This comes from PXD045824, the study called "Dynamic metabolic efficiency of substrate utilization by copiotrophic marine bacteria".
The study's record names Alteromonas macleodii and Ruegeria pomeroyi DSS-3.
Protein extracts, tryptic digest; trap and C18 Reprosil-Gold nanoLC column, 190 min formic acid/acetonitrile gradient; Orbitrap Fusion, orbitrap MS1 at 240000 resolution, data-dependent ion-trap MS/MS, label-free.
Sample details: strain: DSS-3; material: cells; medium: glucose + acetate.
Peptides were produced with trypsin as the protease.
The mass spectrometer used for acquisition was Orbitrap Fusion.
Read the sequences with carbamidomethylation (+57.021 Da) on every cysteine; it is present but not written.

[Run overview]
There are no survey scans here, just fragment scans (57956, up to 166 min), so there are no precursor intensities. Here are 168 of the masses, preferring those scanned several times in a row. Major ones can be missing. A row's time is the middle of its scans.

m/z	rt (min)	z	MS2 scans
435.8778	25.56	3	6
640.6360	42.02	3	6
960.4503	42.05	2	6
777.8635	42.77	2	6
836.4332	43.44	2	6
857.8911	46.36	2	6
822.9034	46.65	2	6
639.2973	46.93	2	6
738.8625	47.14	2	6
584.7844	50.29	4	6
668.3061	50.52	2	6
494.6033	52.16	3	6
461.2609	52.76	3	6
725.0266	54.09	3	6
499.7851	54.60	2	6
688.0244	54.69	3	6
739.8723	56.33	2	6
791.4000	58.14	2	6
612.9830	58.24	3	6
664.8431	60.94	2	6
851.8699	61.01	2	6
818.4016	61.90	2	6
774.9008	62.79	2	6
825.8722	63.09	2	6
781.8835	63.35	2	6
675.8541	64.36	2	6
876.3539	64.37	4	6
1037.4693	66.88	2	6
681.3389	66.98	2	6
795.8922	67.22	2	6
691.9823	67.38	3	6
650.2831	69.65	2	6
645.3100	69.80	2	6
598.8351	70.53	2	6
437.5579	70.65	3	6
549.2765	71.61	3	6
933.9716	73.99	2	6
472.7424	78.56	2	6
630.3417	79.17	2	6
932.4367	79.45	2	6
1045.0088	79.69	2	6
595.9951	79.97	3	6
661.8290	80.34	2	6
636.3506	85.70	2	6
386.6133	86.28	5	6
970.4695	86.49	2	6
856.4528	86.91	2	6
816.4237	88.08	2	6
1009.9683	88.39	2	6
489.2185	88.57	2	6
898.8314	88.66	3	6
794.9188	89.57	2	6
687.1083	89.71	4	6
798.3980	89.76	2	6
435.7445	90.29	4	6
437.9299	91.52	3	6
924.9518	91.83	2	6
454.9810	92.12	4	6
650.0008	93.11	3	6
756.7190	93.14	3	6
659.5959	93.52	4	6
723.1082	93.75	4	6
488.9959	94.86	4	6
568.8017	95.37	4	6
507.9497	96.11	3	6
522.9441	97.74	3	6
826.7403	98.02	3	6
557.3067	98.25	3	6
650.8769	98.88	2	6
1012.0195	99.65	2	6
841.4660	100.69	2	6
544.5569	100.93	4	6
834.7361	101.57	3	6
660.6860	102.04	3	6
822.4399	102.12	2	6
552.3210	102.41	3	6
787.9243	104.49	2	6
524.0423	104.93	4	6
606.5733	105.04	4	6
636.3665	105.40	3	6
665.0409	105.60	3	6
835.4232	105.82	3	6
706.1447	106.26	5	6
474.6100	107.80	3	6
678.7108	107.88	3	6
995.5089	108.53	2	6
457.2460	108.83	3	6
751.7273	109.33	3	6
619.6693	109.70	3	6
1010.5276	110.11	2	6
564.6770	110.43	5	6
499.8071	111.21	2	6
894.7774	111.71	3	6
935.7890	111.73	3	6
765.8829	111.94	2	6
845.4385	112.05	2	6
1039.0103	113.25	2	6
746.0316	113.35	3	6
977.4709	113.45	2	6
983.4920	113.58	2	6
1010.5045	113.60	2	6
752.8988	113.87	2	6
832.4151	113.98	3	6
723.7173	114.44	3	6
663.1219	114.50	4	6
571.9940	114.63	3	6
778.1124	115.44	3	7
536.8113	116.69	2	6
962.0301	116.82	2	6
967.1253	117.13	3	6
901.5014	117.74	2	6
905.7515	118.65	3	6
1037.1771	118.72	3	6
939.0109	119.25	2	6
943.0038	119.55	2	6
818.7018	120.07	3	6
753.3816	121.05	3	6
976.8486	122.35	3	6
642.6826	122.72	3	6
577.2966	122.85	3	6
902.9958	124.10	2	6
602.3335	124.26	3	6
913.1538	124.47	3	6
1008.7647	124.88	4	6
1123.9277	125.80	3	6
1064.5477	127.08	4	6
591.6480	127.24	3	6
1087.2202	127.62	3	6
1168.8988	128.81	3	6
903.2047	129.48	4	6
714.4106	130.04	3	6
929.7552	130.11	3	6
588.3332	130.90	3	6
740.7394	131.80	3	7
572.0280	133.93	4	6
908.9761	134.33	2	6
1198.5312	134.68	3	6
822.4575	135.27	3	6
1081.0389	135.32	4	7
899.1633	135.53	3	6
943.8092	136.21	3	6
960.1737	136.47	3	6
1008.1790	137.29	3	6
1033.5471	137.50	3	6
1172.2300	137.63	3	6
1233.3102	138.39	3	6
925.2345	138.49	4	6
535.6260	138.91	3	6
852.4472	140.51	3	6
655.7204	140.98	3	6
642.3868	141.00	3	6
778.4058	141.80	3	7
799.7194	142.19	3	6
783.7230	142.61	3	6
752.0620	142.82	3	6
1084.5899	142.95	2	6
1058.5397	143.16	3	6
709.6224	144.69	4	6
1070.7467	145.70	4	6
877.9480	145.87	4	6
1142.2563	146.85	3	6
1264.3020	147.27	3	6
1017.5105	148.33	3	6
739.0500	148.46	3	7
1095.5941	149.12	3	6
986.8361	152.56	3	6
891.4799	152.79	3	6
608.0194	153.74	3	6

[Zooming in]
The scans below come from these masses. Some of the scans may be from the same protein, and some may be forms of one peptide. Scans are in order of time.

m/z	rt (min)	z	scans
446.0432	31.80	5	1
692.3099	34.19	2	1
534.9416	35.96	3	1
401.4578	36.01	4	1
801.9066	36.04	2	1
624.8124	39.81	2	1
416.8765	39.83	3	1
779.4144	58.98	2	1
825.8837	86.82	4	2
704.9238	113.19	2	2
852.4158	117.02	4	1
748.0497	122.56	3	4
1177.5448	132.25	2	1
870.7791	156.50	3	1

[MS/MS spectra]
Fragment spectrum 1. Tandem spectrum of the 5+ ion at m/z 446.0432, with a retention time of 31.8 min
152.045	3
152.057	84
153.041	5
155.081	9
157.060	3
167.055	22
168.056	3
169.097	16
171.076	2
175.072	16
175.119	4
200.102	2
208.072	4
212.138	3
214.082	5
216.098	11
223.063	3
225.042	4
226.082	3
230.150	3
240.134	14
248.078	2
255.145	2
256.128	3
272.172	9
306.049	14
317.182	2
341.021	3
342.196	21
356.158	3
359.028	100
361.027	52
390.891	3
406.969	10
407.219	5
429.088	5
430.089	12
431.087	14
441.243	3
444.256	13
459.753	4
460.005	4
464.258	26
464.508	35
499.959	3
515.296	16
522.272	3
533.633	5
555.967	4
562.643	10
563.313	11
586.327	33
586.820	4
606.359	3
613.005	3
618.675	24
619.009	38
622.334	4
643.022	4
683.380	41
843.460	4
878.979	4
Assignments: no assignments
Match: no peptide assigned

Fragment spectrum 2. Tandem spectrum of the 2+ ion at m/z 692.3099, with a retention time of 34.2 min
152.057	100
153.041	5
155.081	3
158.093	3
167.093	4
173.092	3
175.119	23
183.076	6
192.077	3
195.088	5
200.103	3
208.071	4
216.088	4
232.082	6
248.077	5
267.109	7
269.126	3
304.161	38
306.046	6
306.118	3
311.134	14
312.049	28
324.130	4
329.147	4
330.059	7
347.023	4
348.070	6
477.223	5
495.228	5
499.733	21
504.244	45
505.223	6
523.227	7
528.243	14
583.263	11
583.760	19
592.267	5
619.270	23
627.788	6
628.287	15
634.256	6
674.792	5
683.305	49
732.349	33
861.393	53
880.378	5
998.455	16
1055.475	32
Assignments: 175.119 -> y1 | 304.161 -> y2 | 504.244 -> y4 | 619.270 -> y5 | 732.349 -> y6 | 861.393 -> y7 | 998.455 -> y8 | 499.733 -> y8^2+ | 1055.475 -> y9 | 528.243 -> y9^2+ | 592.267 -> y10^2+ | 627.788 -> y11^2+ | 329.147 -> b3 | 523.227 -> b5 | 880.378 -> b8 | 158.093 -> y1-17 | 583.263 -> y10-18^2+ | 583.760 -> y10-17^2+ | 183.076 -> b2-18 | 311.134 -> b3-18 | 505.223 -> b5-18 | 634.256 -> b6-18 | 173.092 -> a2 | 495.228 -> a5 | 683.305 -> precursor-18^2+ | 167.093 -> internal-GH-28 | 195.088 -> internal-GH | 200.103 -> internal-AQ | 267.109 -> internal-HE | 306.118 -> internal-GHE-18 | 324.130 -> internal-GHE
Match: EAQGHEIDAEER
Conf.: very strong, 99%
Could also be: none
From: Type II secretory pathway, component PulF (SPO3336, Q5LN76)

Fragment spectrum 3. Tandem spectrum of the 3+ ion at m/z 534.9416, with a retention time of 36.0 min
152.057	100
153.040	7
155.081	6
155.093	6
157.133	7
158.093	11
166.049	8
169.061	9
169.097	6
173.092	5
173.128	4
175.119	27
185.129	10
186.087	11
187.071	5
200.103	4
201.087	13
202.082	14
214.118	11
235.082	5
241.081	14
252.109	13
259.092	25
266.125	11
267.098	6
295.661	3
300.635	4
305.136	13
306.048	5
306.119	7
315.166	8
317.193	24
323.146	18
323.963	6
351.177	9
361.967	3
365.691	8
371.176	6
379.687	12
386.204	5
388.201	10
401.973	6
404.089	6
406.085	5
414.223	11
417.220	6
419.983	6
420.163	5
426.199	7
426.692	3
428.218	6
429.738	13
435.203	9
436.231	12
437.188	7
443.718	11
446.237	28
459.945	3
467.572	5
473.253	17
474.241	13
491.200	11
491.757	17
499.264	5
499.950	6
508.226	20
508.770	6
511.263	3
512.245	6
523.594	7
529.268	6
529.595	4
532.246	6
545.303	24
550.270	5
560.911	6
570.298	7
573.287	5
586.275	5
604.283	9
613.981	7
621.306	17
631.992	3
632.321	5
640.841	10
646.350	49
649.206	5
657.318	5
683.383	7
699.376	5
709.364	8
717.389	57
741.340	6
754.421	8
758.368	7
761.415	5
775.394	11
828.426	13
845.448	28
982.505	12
Assignments: 175.119 -> y1 | 317.193 -> y3 | 446.237 -> y4 | 545.303 -> y5 | 646.350 -> y6 | 717.389 -> y7 | 845.448 -> y8 | 982.505 -> y9 | 491.757 -> y9^2+ | 640.841 -> y12^2+ | 709.364 -> y13^2+ | 511.263 -> y14^3+ | 186.087 -> b2 | 323.146 -> b3 | 437.188 -> b4 | 508.226 -> b5 | 621.306 -> b6 | 758.368 -> b7 | 379.687 -> b7^2+ | 443.718 -> b8^2+ | 315.166 -> y6-17^2+ | 699.376 -> y7-18 | 828.426 -> y8-17 | 414.223 -> y8-18^2+ | 632.321 -> y12-17^2+ | 169.061 -> b2-17 | 305.136 -> b3-18 | 306.119 -> b3-17 | 420.163 -> b4-17 | 491.200 -> b5-17 | 604.283 -> b6-17 | 741.340 -> b7-17 | 371.176 -> b7-17^2+ | 435.203 -> b8-17^2+ | 158.093 -> a2 | 529.268 -> precursor-17^3+ | 155.081 -> internal-AT-18 | 157.133 -> internal-AI-28 | 173.092 -> internal-AT | 185.129 -> internal-AI | 200.103 -> internal-QA | 201.087 -> internal-EA | 252.109 -> internal-NH | 266.125 -> internal-HQ | 436.231 -> internal-HNAI
Match: ANHNAIHQATVEAAR
Conf.: very strong, 99%
Could also be: none
From: 3'-phosphate/5'-hydroxy nucleic acid ligase (SPO0160, Q5LWW1)

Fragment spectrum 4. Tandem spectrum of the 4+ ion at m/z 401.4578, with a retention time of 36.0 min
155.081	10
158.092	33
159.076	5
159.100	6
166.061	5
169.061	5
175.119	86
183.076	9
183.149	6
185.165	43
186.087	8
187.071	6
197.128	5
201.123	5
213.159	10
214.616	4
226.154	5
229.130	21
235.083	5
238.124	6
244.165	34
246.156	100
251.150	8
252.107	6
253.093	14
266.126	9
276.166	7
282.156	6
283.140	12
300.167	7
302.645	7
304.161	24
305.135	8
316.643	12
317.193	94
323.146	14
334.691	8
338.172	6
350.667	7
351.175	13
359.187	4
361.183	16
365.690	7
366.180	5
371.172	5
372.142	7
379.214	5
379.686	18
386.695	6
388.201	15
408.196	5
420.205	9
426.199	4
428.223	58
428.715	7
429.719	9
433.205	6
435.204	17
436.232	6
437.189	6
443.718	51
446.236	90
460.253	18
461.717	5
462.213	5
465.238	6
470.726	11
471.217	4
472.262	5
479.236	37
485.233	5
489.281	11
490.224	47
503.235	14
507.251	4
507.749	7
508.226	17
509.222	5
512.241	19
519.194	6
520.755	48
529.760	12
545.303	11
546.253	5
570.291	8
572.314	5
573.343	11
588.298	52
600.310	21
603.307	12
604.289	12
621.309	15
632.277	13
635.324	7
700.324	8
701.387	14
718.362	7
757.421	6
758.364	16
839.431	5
Same neutral mass as scan 3, at another charge and at about the same time. Shared peaks include scan 3's b6, b7, b7^2+, b8^2+, y1, y3, y4 and y5.
Assignments: 175.119 -> y1 | 246.156 -> y2 | 317.193 -> y3 | 159.100 -> y3^2+ | 446.236 -> y4 | 545.303 -> y5 | 186.087 -> b2 | 323.146 -> b3 | 437.189 -> b4 | 508.226 -> b5 | 621.309 -> b6 | 758.364 -> b7 | 379.686 -> b7^2+ | 443.718 -> b8^2+ | 479.236 -> b9^2+ | 529.760 -> b10^2+ | 229.130 -> y2-17 | 300.167 -> y3-17 | 428.223 -> y4-18 | 214.616 -> y4-18^2+ | 169.061 -> b2-17 | 305.135 -> b3-18 | 604.289 -> b6-17 | 302.645 -> b6-17^2+ | 371.172 -> b7-17^2+ | 435.204 -> b8-17^2+ | 470.726 -> b9-17^2+ | 520.755 -> b10-18^2+ | 570.291 -> b11-18^2+ | 158.092 -> a2 | 201.123 -> internal-TV | 252.107 -> internal-NH | 266.126 -> internal-HQ | 436.232 -> internal-HNAI
Match: ANHNAIHQATVEAAR
Conf.: very strong, 99%
Could also be: none
From: 3'-phosphate/5'-hydroxy nucleic acid ligase (SPO0160, Q5LWW1)
Likely interfering peptide: LHDHEIVDAR (3+, m/z 402.21): 251.150 -> b2 | 361.183 -> y3 | 366.180 -> b3 | 460.253 -> y4 | 503.235 -> b4 | 632.277 -> b5 | 839.431 -> y7

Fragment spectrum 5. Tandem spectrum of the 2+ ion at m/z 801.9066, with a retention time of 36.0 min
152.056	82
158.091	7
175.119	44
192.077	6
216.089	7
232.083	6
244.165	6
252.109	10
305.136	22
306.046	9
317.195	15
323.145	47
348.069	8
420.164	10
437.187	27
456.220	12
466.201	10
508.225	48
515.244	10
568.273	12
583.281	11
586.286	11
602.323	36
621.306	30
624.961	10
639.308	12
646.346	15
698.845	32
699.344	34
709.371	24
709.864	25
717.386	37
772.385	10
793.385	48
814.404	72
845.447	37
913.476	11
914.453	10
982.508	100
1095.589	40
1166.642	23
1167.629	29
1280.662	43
The same neutral mass as scan 4, at another charge and at about the same time. Shared peaks include scan 4's b3, b4, b5, b6, y1 and y3.
Assignments: 175.119 -> y1 | 317.195 -> y3 | 646.346 -> y6 | 717.386 -> y7 | 845.447 -> y8 | 982.508 -> y9 | 1095.589 -> y10 | 1166.642 -> y11 | 1280.662 -> y12 | 709.371 -> y13^2+ | 323.145 -> b3 | 437.187 -> b4 | 508.225 -> b5 | 621.306 -> b6 | 305.136 -> b3-18 | 420.164 -> b4-17 | 158.091 -> a2 | 793.385 -> precursor-17^2+ | 252.109 -> internal-NH
Match: ANHNAIHQATVEAAR
Conf.: very strong, 99%
Could also be: none
From: 3'-phosphate/5'-hydroxy nucleic acid ligase (SPO0160, Q5LWW1)

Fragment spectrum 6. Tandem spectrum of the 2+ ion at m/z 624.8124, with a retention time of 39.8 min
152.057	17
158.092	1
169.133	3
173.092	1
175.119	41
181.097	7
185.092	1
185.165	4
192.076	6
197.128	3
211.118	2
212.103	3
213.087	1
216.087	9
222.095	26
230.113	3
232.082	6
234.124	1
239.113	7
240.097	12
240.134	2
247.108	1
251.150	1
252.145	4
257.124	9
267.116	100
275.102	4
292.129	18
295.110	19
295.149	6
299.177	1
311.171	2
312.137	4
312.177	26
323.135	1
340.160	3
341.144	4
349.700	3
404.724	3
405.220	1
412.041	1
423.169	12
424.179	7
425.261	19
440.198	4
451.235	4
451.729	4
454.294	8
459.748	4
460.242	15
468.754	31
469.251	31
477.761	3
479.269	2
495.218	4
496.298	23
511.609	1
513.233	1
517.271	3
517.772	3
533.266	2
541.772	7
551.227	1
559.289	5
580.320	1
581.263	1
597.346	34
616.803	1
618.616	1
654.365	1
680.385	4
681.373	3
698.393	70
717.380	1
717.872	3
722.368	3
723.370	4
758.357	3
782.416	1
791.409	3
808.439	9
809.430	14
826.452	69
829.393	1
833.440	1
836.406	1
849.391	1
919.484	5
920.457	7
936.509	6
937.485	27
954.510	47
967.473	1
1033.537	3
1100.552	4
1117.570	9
Assignments: 175.119 -> y1 | 312.177 -> y2 | 425.261 -> y3 | 496.298 -> y4 | 597.346 -> y5 | 299.177 -> y5^2+ | 698.393 -> y6 | 349.700 -> y6^2+ | 826.452 -> y7 | 954.510 -> y8 | 477.761 -> y8^2+ | 1117.570 -> y9 | 559.289 -> y9^2+ | 295.110 -> b2 | 423.169 -> b3 | 551.227 -> b4 | 158.092 -> y1-17 | 295.149 -> y2-17 | 479.269 -> y4-17 | 580.320 -> y5-17 | 680.385 -> y6-18 | 681.373 -> y6-17 | 808.439 -> y7-18 | 809.430 -> y7-17 | 404.724 -> y7-18^2+ | 405.220 -> y7-17^2+ | 937.485 -> y8-17 | 468.754 -> y8-18^2+ | 1100.552 -> y9-17 | 267.116 -> a2 | 173.092 -> internal-TA | 212.103 -> internal-QT-18 | 230.113 -> internal-QT | 251.150 -> internal-LH | 257.124 -> internal-QQ | 292.129 -> internal-YQ | 469.251 -> y8-18^2+ isotope
Match: MYQQTTALHR
Conf.: very strong, 99%
Could also be: none
From: Transcriptional regulator, GntR family (SPO2543, Q5LQE7)

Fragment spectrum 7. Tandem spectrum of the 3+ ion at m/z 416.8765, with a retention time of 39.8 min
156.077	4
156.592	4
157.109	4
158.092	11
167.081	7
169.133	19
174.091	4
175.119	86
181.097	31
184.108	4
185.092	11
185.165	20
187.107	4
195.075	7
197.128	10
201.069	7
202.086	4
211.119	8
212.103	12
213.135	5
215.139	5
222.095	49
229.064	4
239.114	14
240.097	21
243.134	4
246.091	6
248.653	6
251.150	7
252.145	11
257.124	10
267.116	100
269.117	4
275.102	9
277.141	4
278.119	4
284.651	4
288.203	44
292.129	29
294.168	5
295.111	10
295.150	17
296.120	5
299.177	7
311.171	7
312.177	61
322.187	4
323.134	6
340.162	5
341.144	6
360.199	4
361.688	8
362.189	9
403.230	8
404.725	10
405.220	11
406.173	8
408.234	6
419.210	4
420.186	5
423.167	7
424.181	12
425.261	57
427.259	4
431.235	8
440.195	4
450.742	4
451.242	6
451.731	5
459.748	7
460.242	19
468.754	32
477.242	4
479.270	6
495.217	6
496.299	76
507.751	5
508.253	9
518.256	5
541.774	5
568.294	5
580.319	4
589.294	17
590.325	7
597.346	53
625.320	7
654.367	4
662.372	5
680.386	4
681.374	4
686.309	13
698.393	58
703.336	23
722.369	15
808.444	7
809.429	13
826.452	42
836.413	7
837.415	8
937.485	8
The same neutral mass as scan 6, at another charge and at about the same time. The peaks in common include scan 6's y1, y2, y3, y4, y5, y5^2+, y6 and y7.
Assignments: 175.119 -> y1 | 312.177 -> y2 | 156.592 -> y2^2+ | 425.261 -> y3 | 213.135 -> y3^2+ | 496.299 -> y4 | 248.653 -> y4^2+ | 597.346 -> y5 | 299.177 -> y5^2+ | 698.393 -> y6 | 826.452 -> y7 | 295.111 -> b2 | 423.167 -> b3 | 157.109 -> y1-18 | 158.092 -> y1-17 | 294.168 -> y2-18 | 295.150 -> y2-17 | 408.234 -> y3-17 | 479.270 -> y4-17 | 580.319 -> y5-17 | 680.386 -> y6-18 | 808.444 -> y7-18 | 809.429 -> y7-17 | 404.725 -> y7-18^2+ | 405.220 -> y7-17^2+ | 937.485 -> y8-17 | 468.754 -> y8-18^2+ | 267.116 -> a2 | 251.150 -> internal-LH | 257.124 -> internal-QQ | 292.129 -> internal-YQ | 322.187 -> internal-ALH | 420.186 -> internal-YQQ
Match: MYQQTTALHR
Conf.: very strong, 99%
Could also be: none
From: Transcriptional regulator, GntR family (SPO2543, Q5LQE7)
Likely interfering peptide: VIPVNPGHAGQR (3+, m/z 415.57): 360.199 -> y3 | 431.235 -> y4 | 568.294 -> y5 | 625.320 -> y6 | 722.369 -> y7 | 836.413 -> y8

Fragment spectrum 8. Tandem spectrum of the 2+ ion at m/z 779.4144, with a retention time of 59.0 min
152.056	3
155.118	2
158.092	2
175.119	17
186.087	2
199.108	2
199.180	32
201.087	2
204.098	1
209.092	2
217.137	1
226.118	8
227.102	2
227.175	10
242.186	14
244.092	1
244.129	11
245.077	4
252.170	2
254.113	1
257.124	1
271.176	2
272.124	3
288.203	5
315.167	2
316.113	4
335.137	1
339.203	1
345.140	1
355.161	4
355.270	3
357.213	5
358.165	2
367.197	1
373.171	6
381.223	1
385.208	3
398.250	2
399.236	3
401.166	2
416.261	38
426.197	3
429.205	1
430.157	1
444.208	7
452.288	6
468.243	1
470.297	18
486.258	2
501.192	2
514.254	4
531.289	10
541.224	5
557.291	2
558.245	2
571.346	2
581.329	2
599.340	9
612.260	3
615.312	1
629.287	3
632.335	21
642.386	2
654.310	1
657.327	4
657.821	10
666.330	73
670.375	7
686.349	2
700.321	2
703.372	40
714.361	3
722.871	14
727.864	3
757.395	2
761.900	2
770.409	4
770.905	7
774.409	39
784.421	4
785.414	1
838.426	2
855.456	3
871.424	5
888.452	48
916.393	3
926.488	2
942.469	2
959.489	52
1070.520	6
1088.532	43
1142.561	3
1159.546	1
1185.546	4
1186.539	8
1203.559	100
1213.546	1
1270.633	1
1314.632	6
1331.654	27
Assignments: 175.119 -> y1 | 288.203 -> y2 | 416.261 -> y3 | 531.289 -> y4 | 632.335 -> y5 | 703.372 -> y6 | 774.409 -> y7 | 888.452 -> y8 | 959.489 -> y9 | 1088.532 -> y10 | 1203.559 -> y11 | 1331.654 -> y12 | 666.330 -> y12^2+ | 722.871 -> y13^2+ | 227.175 -> b2 | 355.270 -> b3 | 470.297 -> b4 | 599.340 -> b5 | 670.375 -> b6 | 784.421 -> b7 | 855.456 -> b8 | 926.488 -> b9 | 1142.561 -> b11 | 1270.633 -> b12 | 158.092 -> y1-17 | 271.176 -> y2-17 | 398.250 -> y3-18 | 399.236 -> y3-17 | 615.312 -> y5-17 | 686.349 -> y6-17 | 871.424 -> y8-17 | 942.469 -> y9-17 | 1070.520 -> y10-18 | 1185.546 -> y11-18 | 1186.539 -> y11-17 | 1314.632 -> y12-17 | 657.327 -> y12-18^2+ | 657.821 -> y12-17^2+ | 714.361 -> y13-17^2+ | 452.288 -> b4-18 | 581.329 -> b5-18 | 838.426 -> b8-17 | 199.180 -> a2 | 571.346 -> a5 | 642.386 -> a6 | 770.409 -> precursor-18^2+ | 770.905 -> precursor-17^2+ | 186.087 -> internal-AN | 201.087 -> internal-EA | 242.186 -> internal-LK | 244.092 -> internal-DQ | 244.129 -> internal-KD | 245.077 -> internal-DE | 257.124 -> internal-ANA | 316.113 -> internal-DEA | 345.140 -> internal-TDQ | 355.161 -> internal-KDE-18 | 357.213 -> internal-LKD | 373.171 -> internal-KDE | 430.157 -> internal-DEAN | 444.208 -> internal-KDEA | 486.258 -> internal-LKDE
Match: LLKDEANAATDQIR
Conf.: very strong, 99%
Could also be: none
From: Transcriptional regulator, GntR family (SPO2543, Q5LQE7)

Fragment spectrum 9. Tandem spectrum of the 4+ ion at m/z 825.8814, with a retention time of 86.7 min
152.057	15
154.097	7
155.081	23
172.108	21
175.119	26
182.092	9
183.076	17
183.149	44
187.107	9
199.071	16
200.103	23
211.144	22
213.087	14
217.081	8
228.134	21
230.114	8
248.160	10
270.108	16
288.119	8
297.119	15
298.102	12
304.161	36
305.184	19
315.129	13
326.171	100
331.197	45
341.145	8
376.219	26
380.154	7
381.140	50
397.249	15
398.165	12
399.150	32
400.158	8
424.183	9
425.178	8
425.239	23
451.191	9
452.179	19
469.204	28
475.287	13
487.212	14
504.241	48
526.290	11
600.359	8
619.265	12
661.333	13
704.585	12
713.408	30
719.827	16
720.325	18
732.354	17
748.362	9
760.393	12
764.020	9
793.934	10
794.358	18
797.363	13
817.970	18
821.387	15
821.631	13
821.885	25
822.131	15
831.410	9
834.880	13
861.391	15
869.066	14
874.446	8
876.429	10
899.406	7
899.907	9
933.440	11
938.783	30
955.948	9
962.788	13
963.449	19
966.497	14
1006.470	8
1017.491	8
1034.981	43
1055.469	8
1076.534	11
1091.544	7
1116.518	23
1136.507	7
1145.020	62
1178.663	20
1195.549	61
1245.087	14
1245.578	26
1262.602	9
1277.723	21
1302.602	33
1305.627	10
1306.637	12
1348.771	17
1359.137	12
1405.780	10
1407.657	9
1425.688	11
Relative to scan 2, this peptide measures about 1916.89 Da heavier. Shared peaks include that scan's y1, y2, y4, y5, y6, y7 and y9.
Assignments: 175.119 -> y1 | 304.161 -> y2 | 504.241 -> y4 | 619.265 -> y5 | 732.354 -> y6 | 861.391 -> y7 | 1055.469 -> y9 | 834.880 -> y14^2+ | 899.406 -> y15^2+ | 955.948 -> y16^2+ | 1006.470 -> y17^2+ | 1034.981 -> y18^2+ | 1116.518 -> y19^2+ | 1145.020 -> y20^2+ | 1195.549 -> y21^2+ | 797.363 -> y21^3+ | 1245.087 -> y22^2+ | 1302.602 -> y23^2+ | 1359.137 -> y24^2+ | 1407.657 -> y25^2+ | 938.783 -> y25^3+ | 200.103 -> b2 | 315.129 -> b3 | 487.212 -> b5 | 1136.507 -> y20-17^2+ | 182.092 -> b2-18 | 183.076 -> b2-17 | 297.119 -> b3-18 | 298.102 -> b3-17 | 398.165 -> b4-18 | 399.150 -> b4-17 | 469.204 -> b5-18 | 794.358 -> b8-18 | 172.108 -> a2 | 821.387 -> precursor-18^4+ | 821.631 -> precursor-17^4+ | 183.149 -> internal-PL-28 | 199.071 -> internal-DT-18 | 211.144 -> internal-PL | 217.081 -> internal-DT | 270.108 -> internal-ADT-18 | 288.119 -> internal-ADT | 326.171 -> internal-PLD | 425.239 -> internal-PLDV | 526.290 -> internal-PLDVT | 821.885 -> precursor-17^4+ isotope | 822.131 -> precursor-17^4+ 2nd isotope | 899.907 -> y15^2+ isotope | 1245.578 -> y22^2+ isotope
Match: QADTAPLDVTGYGTLEEREAQGHEIDAEER
Conf.: strong, 90%
Could also be: none
From: Type II secretory pathway, component PulF (SPO3336, Q5LN76)

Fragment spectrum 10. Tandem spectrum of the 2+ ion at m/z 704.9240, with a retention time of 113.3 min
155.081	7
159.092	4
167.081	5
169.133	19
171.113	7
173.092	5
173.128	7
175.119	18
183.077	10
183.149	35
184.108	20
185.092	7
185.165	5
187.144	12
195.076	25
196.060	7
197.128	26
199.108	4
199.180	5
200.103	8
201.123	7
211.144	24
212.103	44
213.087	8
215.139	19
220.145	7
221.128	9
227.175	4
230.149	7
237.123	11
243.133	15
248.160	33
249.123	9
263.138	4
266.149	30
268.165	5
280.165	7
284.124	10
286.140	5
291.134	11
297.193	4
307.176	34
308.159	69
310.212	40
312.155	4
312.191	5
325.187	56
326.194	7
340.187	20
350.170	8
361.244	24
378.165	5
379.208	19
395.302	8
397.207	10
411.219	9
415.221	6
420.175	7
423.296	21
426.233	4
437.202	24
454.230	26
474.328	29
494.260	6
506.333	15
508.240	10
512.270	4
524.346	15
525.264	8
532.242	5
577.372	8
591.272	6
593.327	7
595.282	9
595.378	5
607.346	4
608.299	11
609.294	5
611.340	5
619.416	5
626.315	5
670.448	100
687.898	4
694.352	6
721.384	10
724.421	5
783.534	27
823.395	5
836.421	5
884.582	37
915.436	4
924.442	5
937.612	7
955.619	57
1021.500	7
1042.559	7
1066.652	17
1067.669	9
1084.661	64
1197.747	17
Assignments: 248.160 -> y2 | 361.244 -> y3 | 474.328 -> y4 | 670.448 -> y6 | 783.534 -> y7 | 884.582 -> y8 | 955.619 -> y9 | 1084.661 -> y10 | 1197.747 -> y11 | 212.103 -> b2 | 325.187 -> b3 | 454.230 -> b4 | 525.264 -> b5 | 626.315 -> b6 | 230.149 -> y2-18 | 937.612 -> y9-18 | 1066.652 -> y10-18 | 195.076 -> b2-17 | 307.176 -> b3-18 | 308.159 -> b3-17 | 437.202 -> b4-17 | 508.240 -> b5-17 | 608.299 -> b6-18 | 721.384 -> b7-18 | 184.108 -> a2 | 297.193 -> a3 | 426.233 -> a4 | 155.081 -> internal-AT-18 | 169.133 -> internal-PV-28 | 173.092 -> internal-AT | 183.149 -> internal-PL-28 | 187.144 -> internal-TL-28 | 197.128 -> internal-PV | 199.180 -> internal-LL-28 | 211.144 -> internal-PL | 215.139 -> internal-TL | 227.175 -> internal-LL | 243.133 -> internal-LE | 310.212 -> internal-LPV | 312.191 -> internal-TLP | 340.187 -> internal-PLE | 415.221 -> internal-LEAT | 423.296 -> internal-LPVL | 512.270 -> internal-PLEAT | 524.346 -> internal-PVLLT
Match: NPLEATLPVLLTK
Conf.: very strong, 99%
Could also be: none
From: DNA polymerase III, chi subunit, putative (SPO2452, Q5LQN6)

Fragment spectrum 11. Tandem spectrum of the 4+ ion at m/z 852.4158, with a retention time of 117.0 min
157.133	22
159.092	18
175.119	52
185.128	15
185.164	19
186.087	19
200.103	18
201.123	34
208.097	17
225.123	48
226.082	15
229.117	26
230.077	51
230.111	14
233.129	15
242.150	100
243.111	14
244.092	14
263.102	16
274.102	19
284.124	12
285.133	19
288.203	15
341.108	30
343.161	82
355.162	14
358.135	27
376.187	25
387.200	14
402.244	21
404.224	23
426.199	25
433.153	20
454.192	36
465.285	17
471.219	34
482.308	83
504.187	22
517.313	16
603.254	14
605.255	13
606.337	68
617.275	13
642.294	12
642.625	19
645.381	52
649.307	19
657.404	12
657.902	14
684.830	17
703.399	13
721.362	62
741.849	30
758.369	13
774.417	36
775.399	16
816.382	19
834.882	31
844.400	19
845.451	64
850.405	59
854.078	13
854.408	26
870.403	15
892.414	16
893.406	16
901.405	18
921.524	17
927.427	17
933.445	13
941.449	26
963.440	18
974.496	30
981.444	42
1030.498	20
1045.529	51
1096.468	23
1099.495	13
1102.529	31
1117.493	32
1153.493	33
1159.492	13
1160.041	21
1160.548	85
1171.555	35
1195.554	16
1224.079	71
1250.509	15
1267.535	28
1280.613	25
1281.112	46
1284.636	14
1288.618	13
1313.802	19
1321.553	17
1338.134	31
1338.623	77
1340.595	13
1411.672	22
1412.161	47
Assignments: no assignments
Match: no peptide assigned
Seems to contain ions of: IQNDLFDLGADLCRPEMEKDAEAEYPPLR (4+, m/z 852.16): 175.119 -> y1 | 242.150 -> b2 | 288.203 -> y2 | 471.219 -> b4 | 482.308 -> y4 | 774.417 -> y6 | 845.451 -> y7 | 974.496 -> y8 | 1045.529 -> y9

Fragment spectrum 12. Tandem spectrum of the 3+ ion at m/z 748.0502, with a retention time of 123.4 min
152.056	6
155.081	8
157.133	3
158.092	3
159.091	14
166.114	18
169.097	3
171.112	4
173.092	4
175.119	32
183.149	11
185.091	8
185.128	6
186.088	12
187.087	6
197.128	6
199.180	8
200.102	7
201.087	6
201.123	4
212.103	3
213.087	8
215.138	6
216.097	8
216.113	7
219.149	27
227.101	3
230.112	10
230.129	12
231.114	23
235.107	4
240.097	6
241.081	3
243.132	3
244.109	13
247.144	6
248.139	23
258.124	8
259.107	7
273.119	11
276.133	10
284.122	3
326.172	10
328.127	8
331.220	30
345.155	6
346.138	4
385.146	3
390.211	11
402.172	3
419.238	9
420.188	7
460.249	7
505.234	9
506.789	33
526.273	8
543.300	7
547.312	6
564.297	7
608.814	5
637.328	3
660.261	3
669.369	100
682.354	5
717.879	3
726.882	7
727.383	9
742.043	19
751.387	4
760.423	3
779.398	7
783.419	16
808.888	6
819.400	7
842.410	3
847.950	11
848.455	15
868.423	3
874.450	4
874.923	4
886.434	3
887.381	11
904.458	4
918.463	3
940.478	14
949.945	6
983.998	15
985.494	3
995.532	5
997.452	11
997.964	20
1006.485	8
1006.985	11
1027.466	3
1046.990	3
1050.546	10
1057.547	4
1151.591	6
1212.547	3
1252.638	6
Assignments: 175.119 -> y1 | 331.220 -> y2 | 166.114 -> y2^2+ | 543.300 -> y4 | 506.789 -> y8^2+ | 564.297 -> y9^2+ | 669.369 -> y11^2+ | 726.882 -> y12^2+ | 783.419 -> y13^2+ | 847.950 -> y14^2+ | 940.478 -> y16^2+ | 983.998 -> y17^2+ | 1057.547 -> y18^2+ | 276.133 -> b2 | 420.188 -> b4 | 158.092 -> y1-17 | 526.273 -> y4-17 | 995.532 -> y8-17 | 717.879 -> y12-18^2+ | 258.124 -> b2-18 | 259.107 -> b2-17 | 345.155 -> b3-18 | 346.138 -> b3-17 | 402.172 -> b4-18 | 660.261 -> b6-17 | 887.381 -> b8-18 | 1212.547 -> b11-18 | 248.139 -> a2 | 742.043 -> precursor-18^3+ | 171.112 -> internal-AV | 185.091 -> internal-DP-28 | 186.088 -> internal-GQ | 213.087 -> internal-DP | 215.138 -> internal-EL-28 | 235.107 -> internal-FS | 243.132 -> internal-EL | 273.119 -> internal-SGQ | 326.172 -> internal-LDP | 682.354 -> internal-PLDWAV | 159.091 -> Imm-W | 727.383 -> y12^2+ isotope | 848.455 -> y14^2+ isotope
Match: QFSGQELDPLDWAVLPDRR
Conf.: strong, 90%
Could also be: none
From: histidine kinase (dctB, Q5LKZ3)

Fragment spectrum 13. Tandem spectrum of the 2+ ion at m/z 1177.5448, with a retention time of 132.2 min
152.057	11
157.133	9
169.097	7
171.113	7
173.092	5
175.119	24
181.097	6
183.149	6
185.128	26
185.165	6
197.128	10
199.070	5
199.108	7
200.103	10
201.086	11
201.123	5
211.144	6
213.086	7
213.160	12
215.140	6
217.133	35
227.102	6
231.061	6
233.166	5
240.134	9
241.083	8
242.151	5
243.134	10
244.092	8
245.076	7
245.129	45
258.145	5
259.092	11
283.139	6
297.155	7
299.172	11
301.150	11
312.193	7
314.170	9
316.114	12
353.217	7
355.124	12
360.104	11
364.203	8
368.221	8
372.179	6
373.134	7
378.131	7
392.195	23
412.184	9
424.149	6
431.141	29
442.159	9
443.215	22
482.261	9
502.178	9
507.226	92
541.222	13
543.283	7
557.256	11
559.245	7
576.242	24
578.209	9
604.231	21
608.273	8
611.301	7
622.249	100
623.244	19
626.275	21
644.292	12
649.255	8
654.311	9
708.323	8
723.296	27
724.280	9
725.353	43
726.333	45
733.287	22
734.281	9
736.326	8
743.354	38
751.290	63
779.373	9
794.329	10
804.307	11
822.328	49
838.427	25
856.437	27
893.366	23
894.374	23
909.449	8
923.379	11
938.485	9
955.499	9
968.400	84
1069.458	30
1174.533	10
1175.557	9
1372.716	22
Assignments: 724.280 -> y7 | 968.400 -> y9 | 1069.458 -> y10 | 185.128 -> b2 | 314.170 -> b3 | 443.215 -> b4 | 557.256 -> b5 | 644.292 -> b6 | 743.354 -> b7 | 856.437 -> b8 | 955.499 -> b9 | 200.103 -> y3-18 | 626.275 -> b6-18 | 725.353 -> b7-18 | 726.333 -> b7-17 | 838.427 -> b8-18 | 938.485 -> b9-17 | 157.133 -> a2 | 283.139 -> internal-NSV-18 | 299.172 -> internal-VAQ | 301.150 -> internal-NSV | 316.114 -> internal-DEA | 355.124 -> internal-EEN-18 | 360.104 -> internal-DDE | 373.134 -> internal-EEN | 378.131 -> internal-FDD | 392.195 -> internal-PFF | 431.141 -> internal-DDEA | 507.226 -> internal-PFFD | 622.249 -> internal-PFFDD | 751.290 -> internal-PFFDDE
Match: ALEENSVIVAQMTPFFDDEAAG
Conf.: very strong, 99%
Could also be: none
From: Type II secretory pathway, component PulF (SPO3336, Q5LN76)

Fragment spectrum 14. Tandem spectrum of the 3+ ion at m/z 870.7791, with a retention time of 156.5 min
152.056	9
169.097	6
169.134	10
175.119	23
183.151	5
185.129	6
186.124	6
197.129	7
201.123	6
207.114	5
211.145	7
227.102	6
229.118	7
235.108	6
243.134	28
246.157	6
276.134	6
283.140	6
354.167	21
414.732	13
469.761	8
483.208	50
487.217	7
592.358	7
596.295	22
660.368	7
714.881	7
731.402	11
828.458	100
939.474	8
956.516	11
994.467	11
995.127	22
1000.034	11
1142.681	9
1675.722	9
Assignments: no assignments
Match: none found

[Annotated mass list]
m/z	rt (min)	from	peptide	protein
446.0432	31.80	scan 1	unknown	-
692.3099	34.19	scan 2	EAQGHEIDAEER	Type II secretory pathway, component PulF (Q5LN76)
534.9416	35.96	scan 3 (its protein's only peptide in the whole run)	ANHNAIHQATVEAAR	3'-phosphate/5'-hydroxy nucleic acid ligase (Q5LWW1) (rests on one peptide)
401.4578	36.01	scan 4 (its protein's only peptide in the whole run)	ANHNAIHQATVEAAR	3'-phosphate/5'-hydroxy nucleic acid ligase (Q5LWW1) (rests on one peptide)
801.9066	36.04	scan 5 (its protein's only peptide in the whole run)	ANHNAIHQATVEAAR	3'-phosphate/5'-hydroxy nucleic acid ligase (Q5LWW1) (rests on one peptide)
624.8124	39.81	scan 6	MYQQTTALHR	Transcriptional regulator, GntR family (Q5LQE7)
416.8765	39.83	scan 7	MYQQTTALHR	Transcriptional regulator, GntR family (Q5LQE7)
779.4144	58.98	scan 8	LLKDEANAATDQIR	Transcriptional regulator, GntR family (Q5LQE7)
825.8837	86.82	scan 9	QADTAPLDVTGYGTLEEREAQGHEIDAEER	Type II secretory pathway, component PulF (Q5LN76)
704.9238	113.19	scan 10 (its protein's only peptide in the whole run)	NPLEATLPVLLTK	DNA polymerase III, chi subunit, putative (Q5LQN6) (rests on one peptide)
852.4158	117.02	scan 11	unknown	-
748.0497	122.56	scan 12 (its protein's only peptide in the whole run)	QFSGQELDPLDWAVLPDRR	dctB (rests on one peptide)
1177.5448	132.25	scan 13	ALEENSVIVAQMTPFFDDEAAG	Type II secretory pathway, component PulF (Q5LN76)
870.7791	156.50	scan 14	unknown	-

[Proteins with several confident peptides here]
- Scans 2, 9 and 13: 3 peptides of Type II secretory pathway, component PulF (SPO3336, Q5LN76). These scans cover residues 57-86 and 92-113 of its 113 residues.
- Scans 6, 7 and 8: 2 peptides of Transcriptional regulator, GntR family (SPO2543, Q5LQE7). These scans cover residues 1-10 and 236-249 of its 249 residues.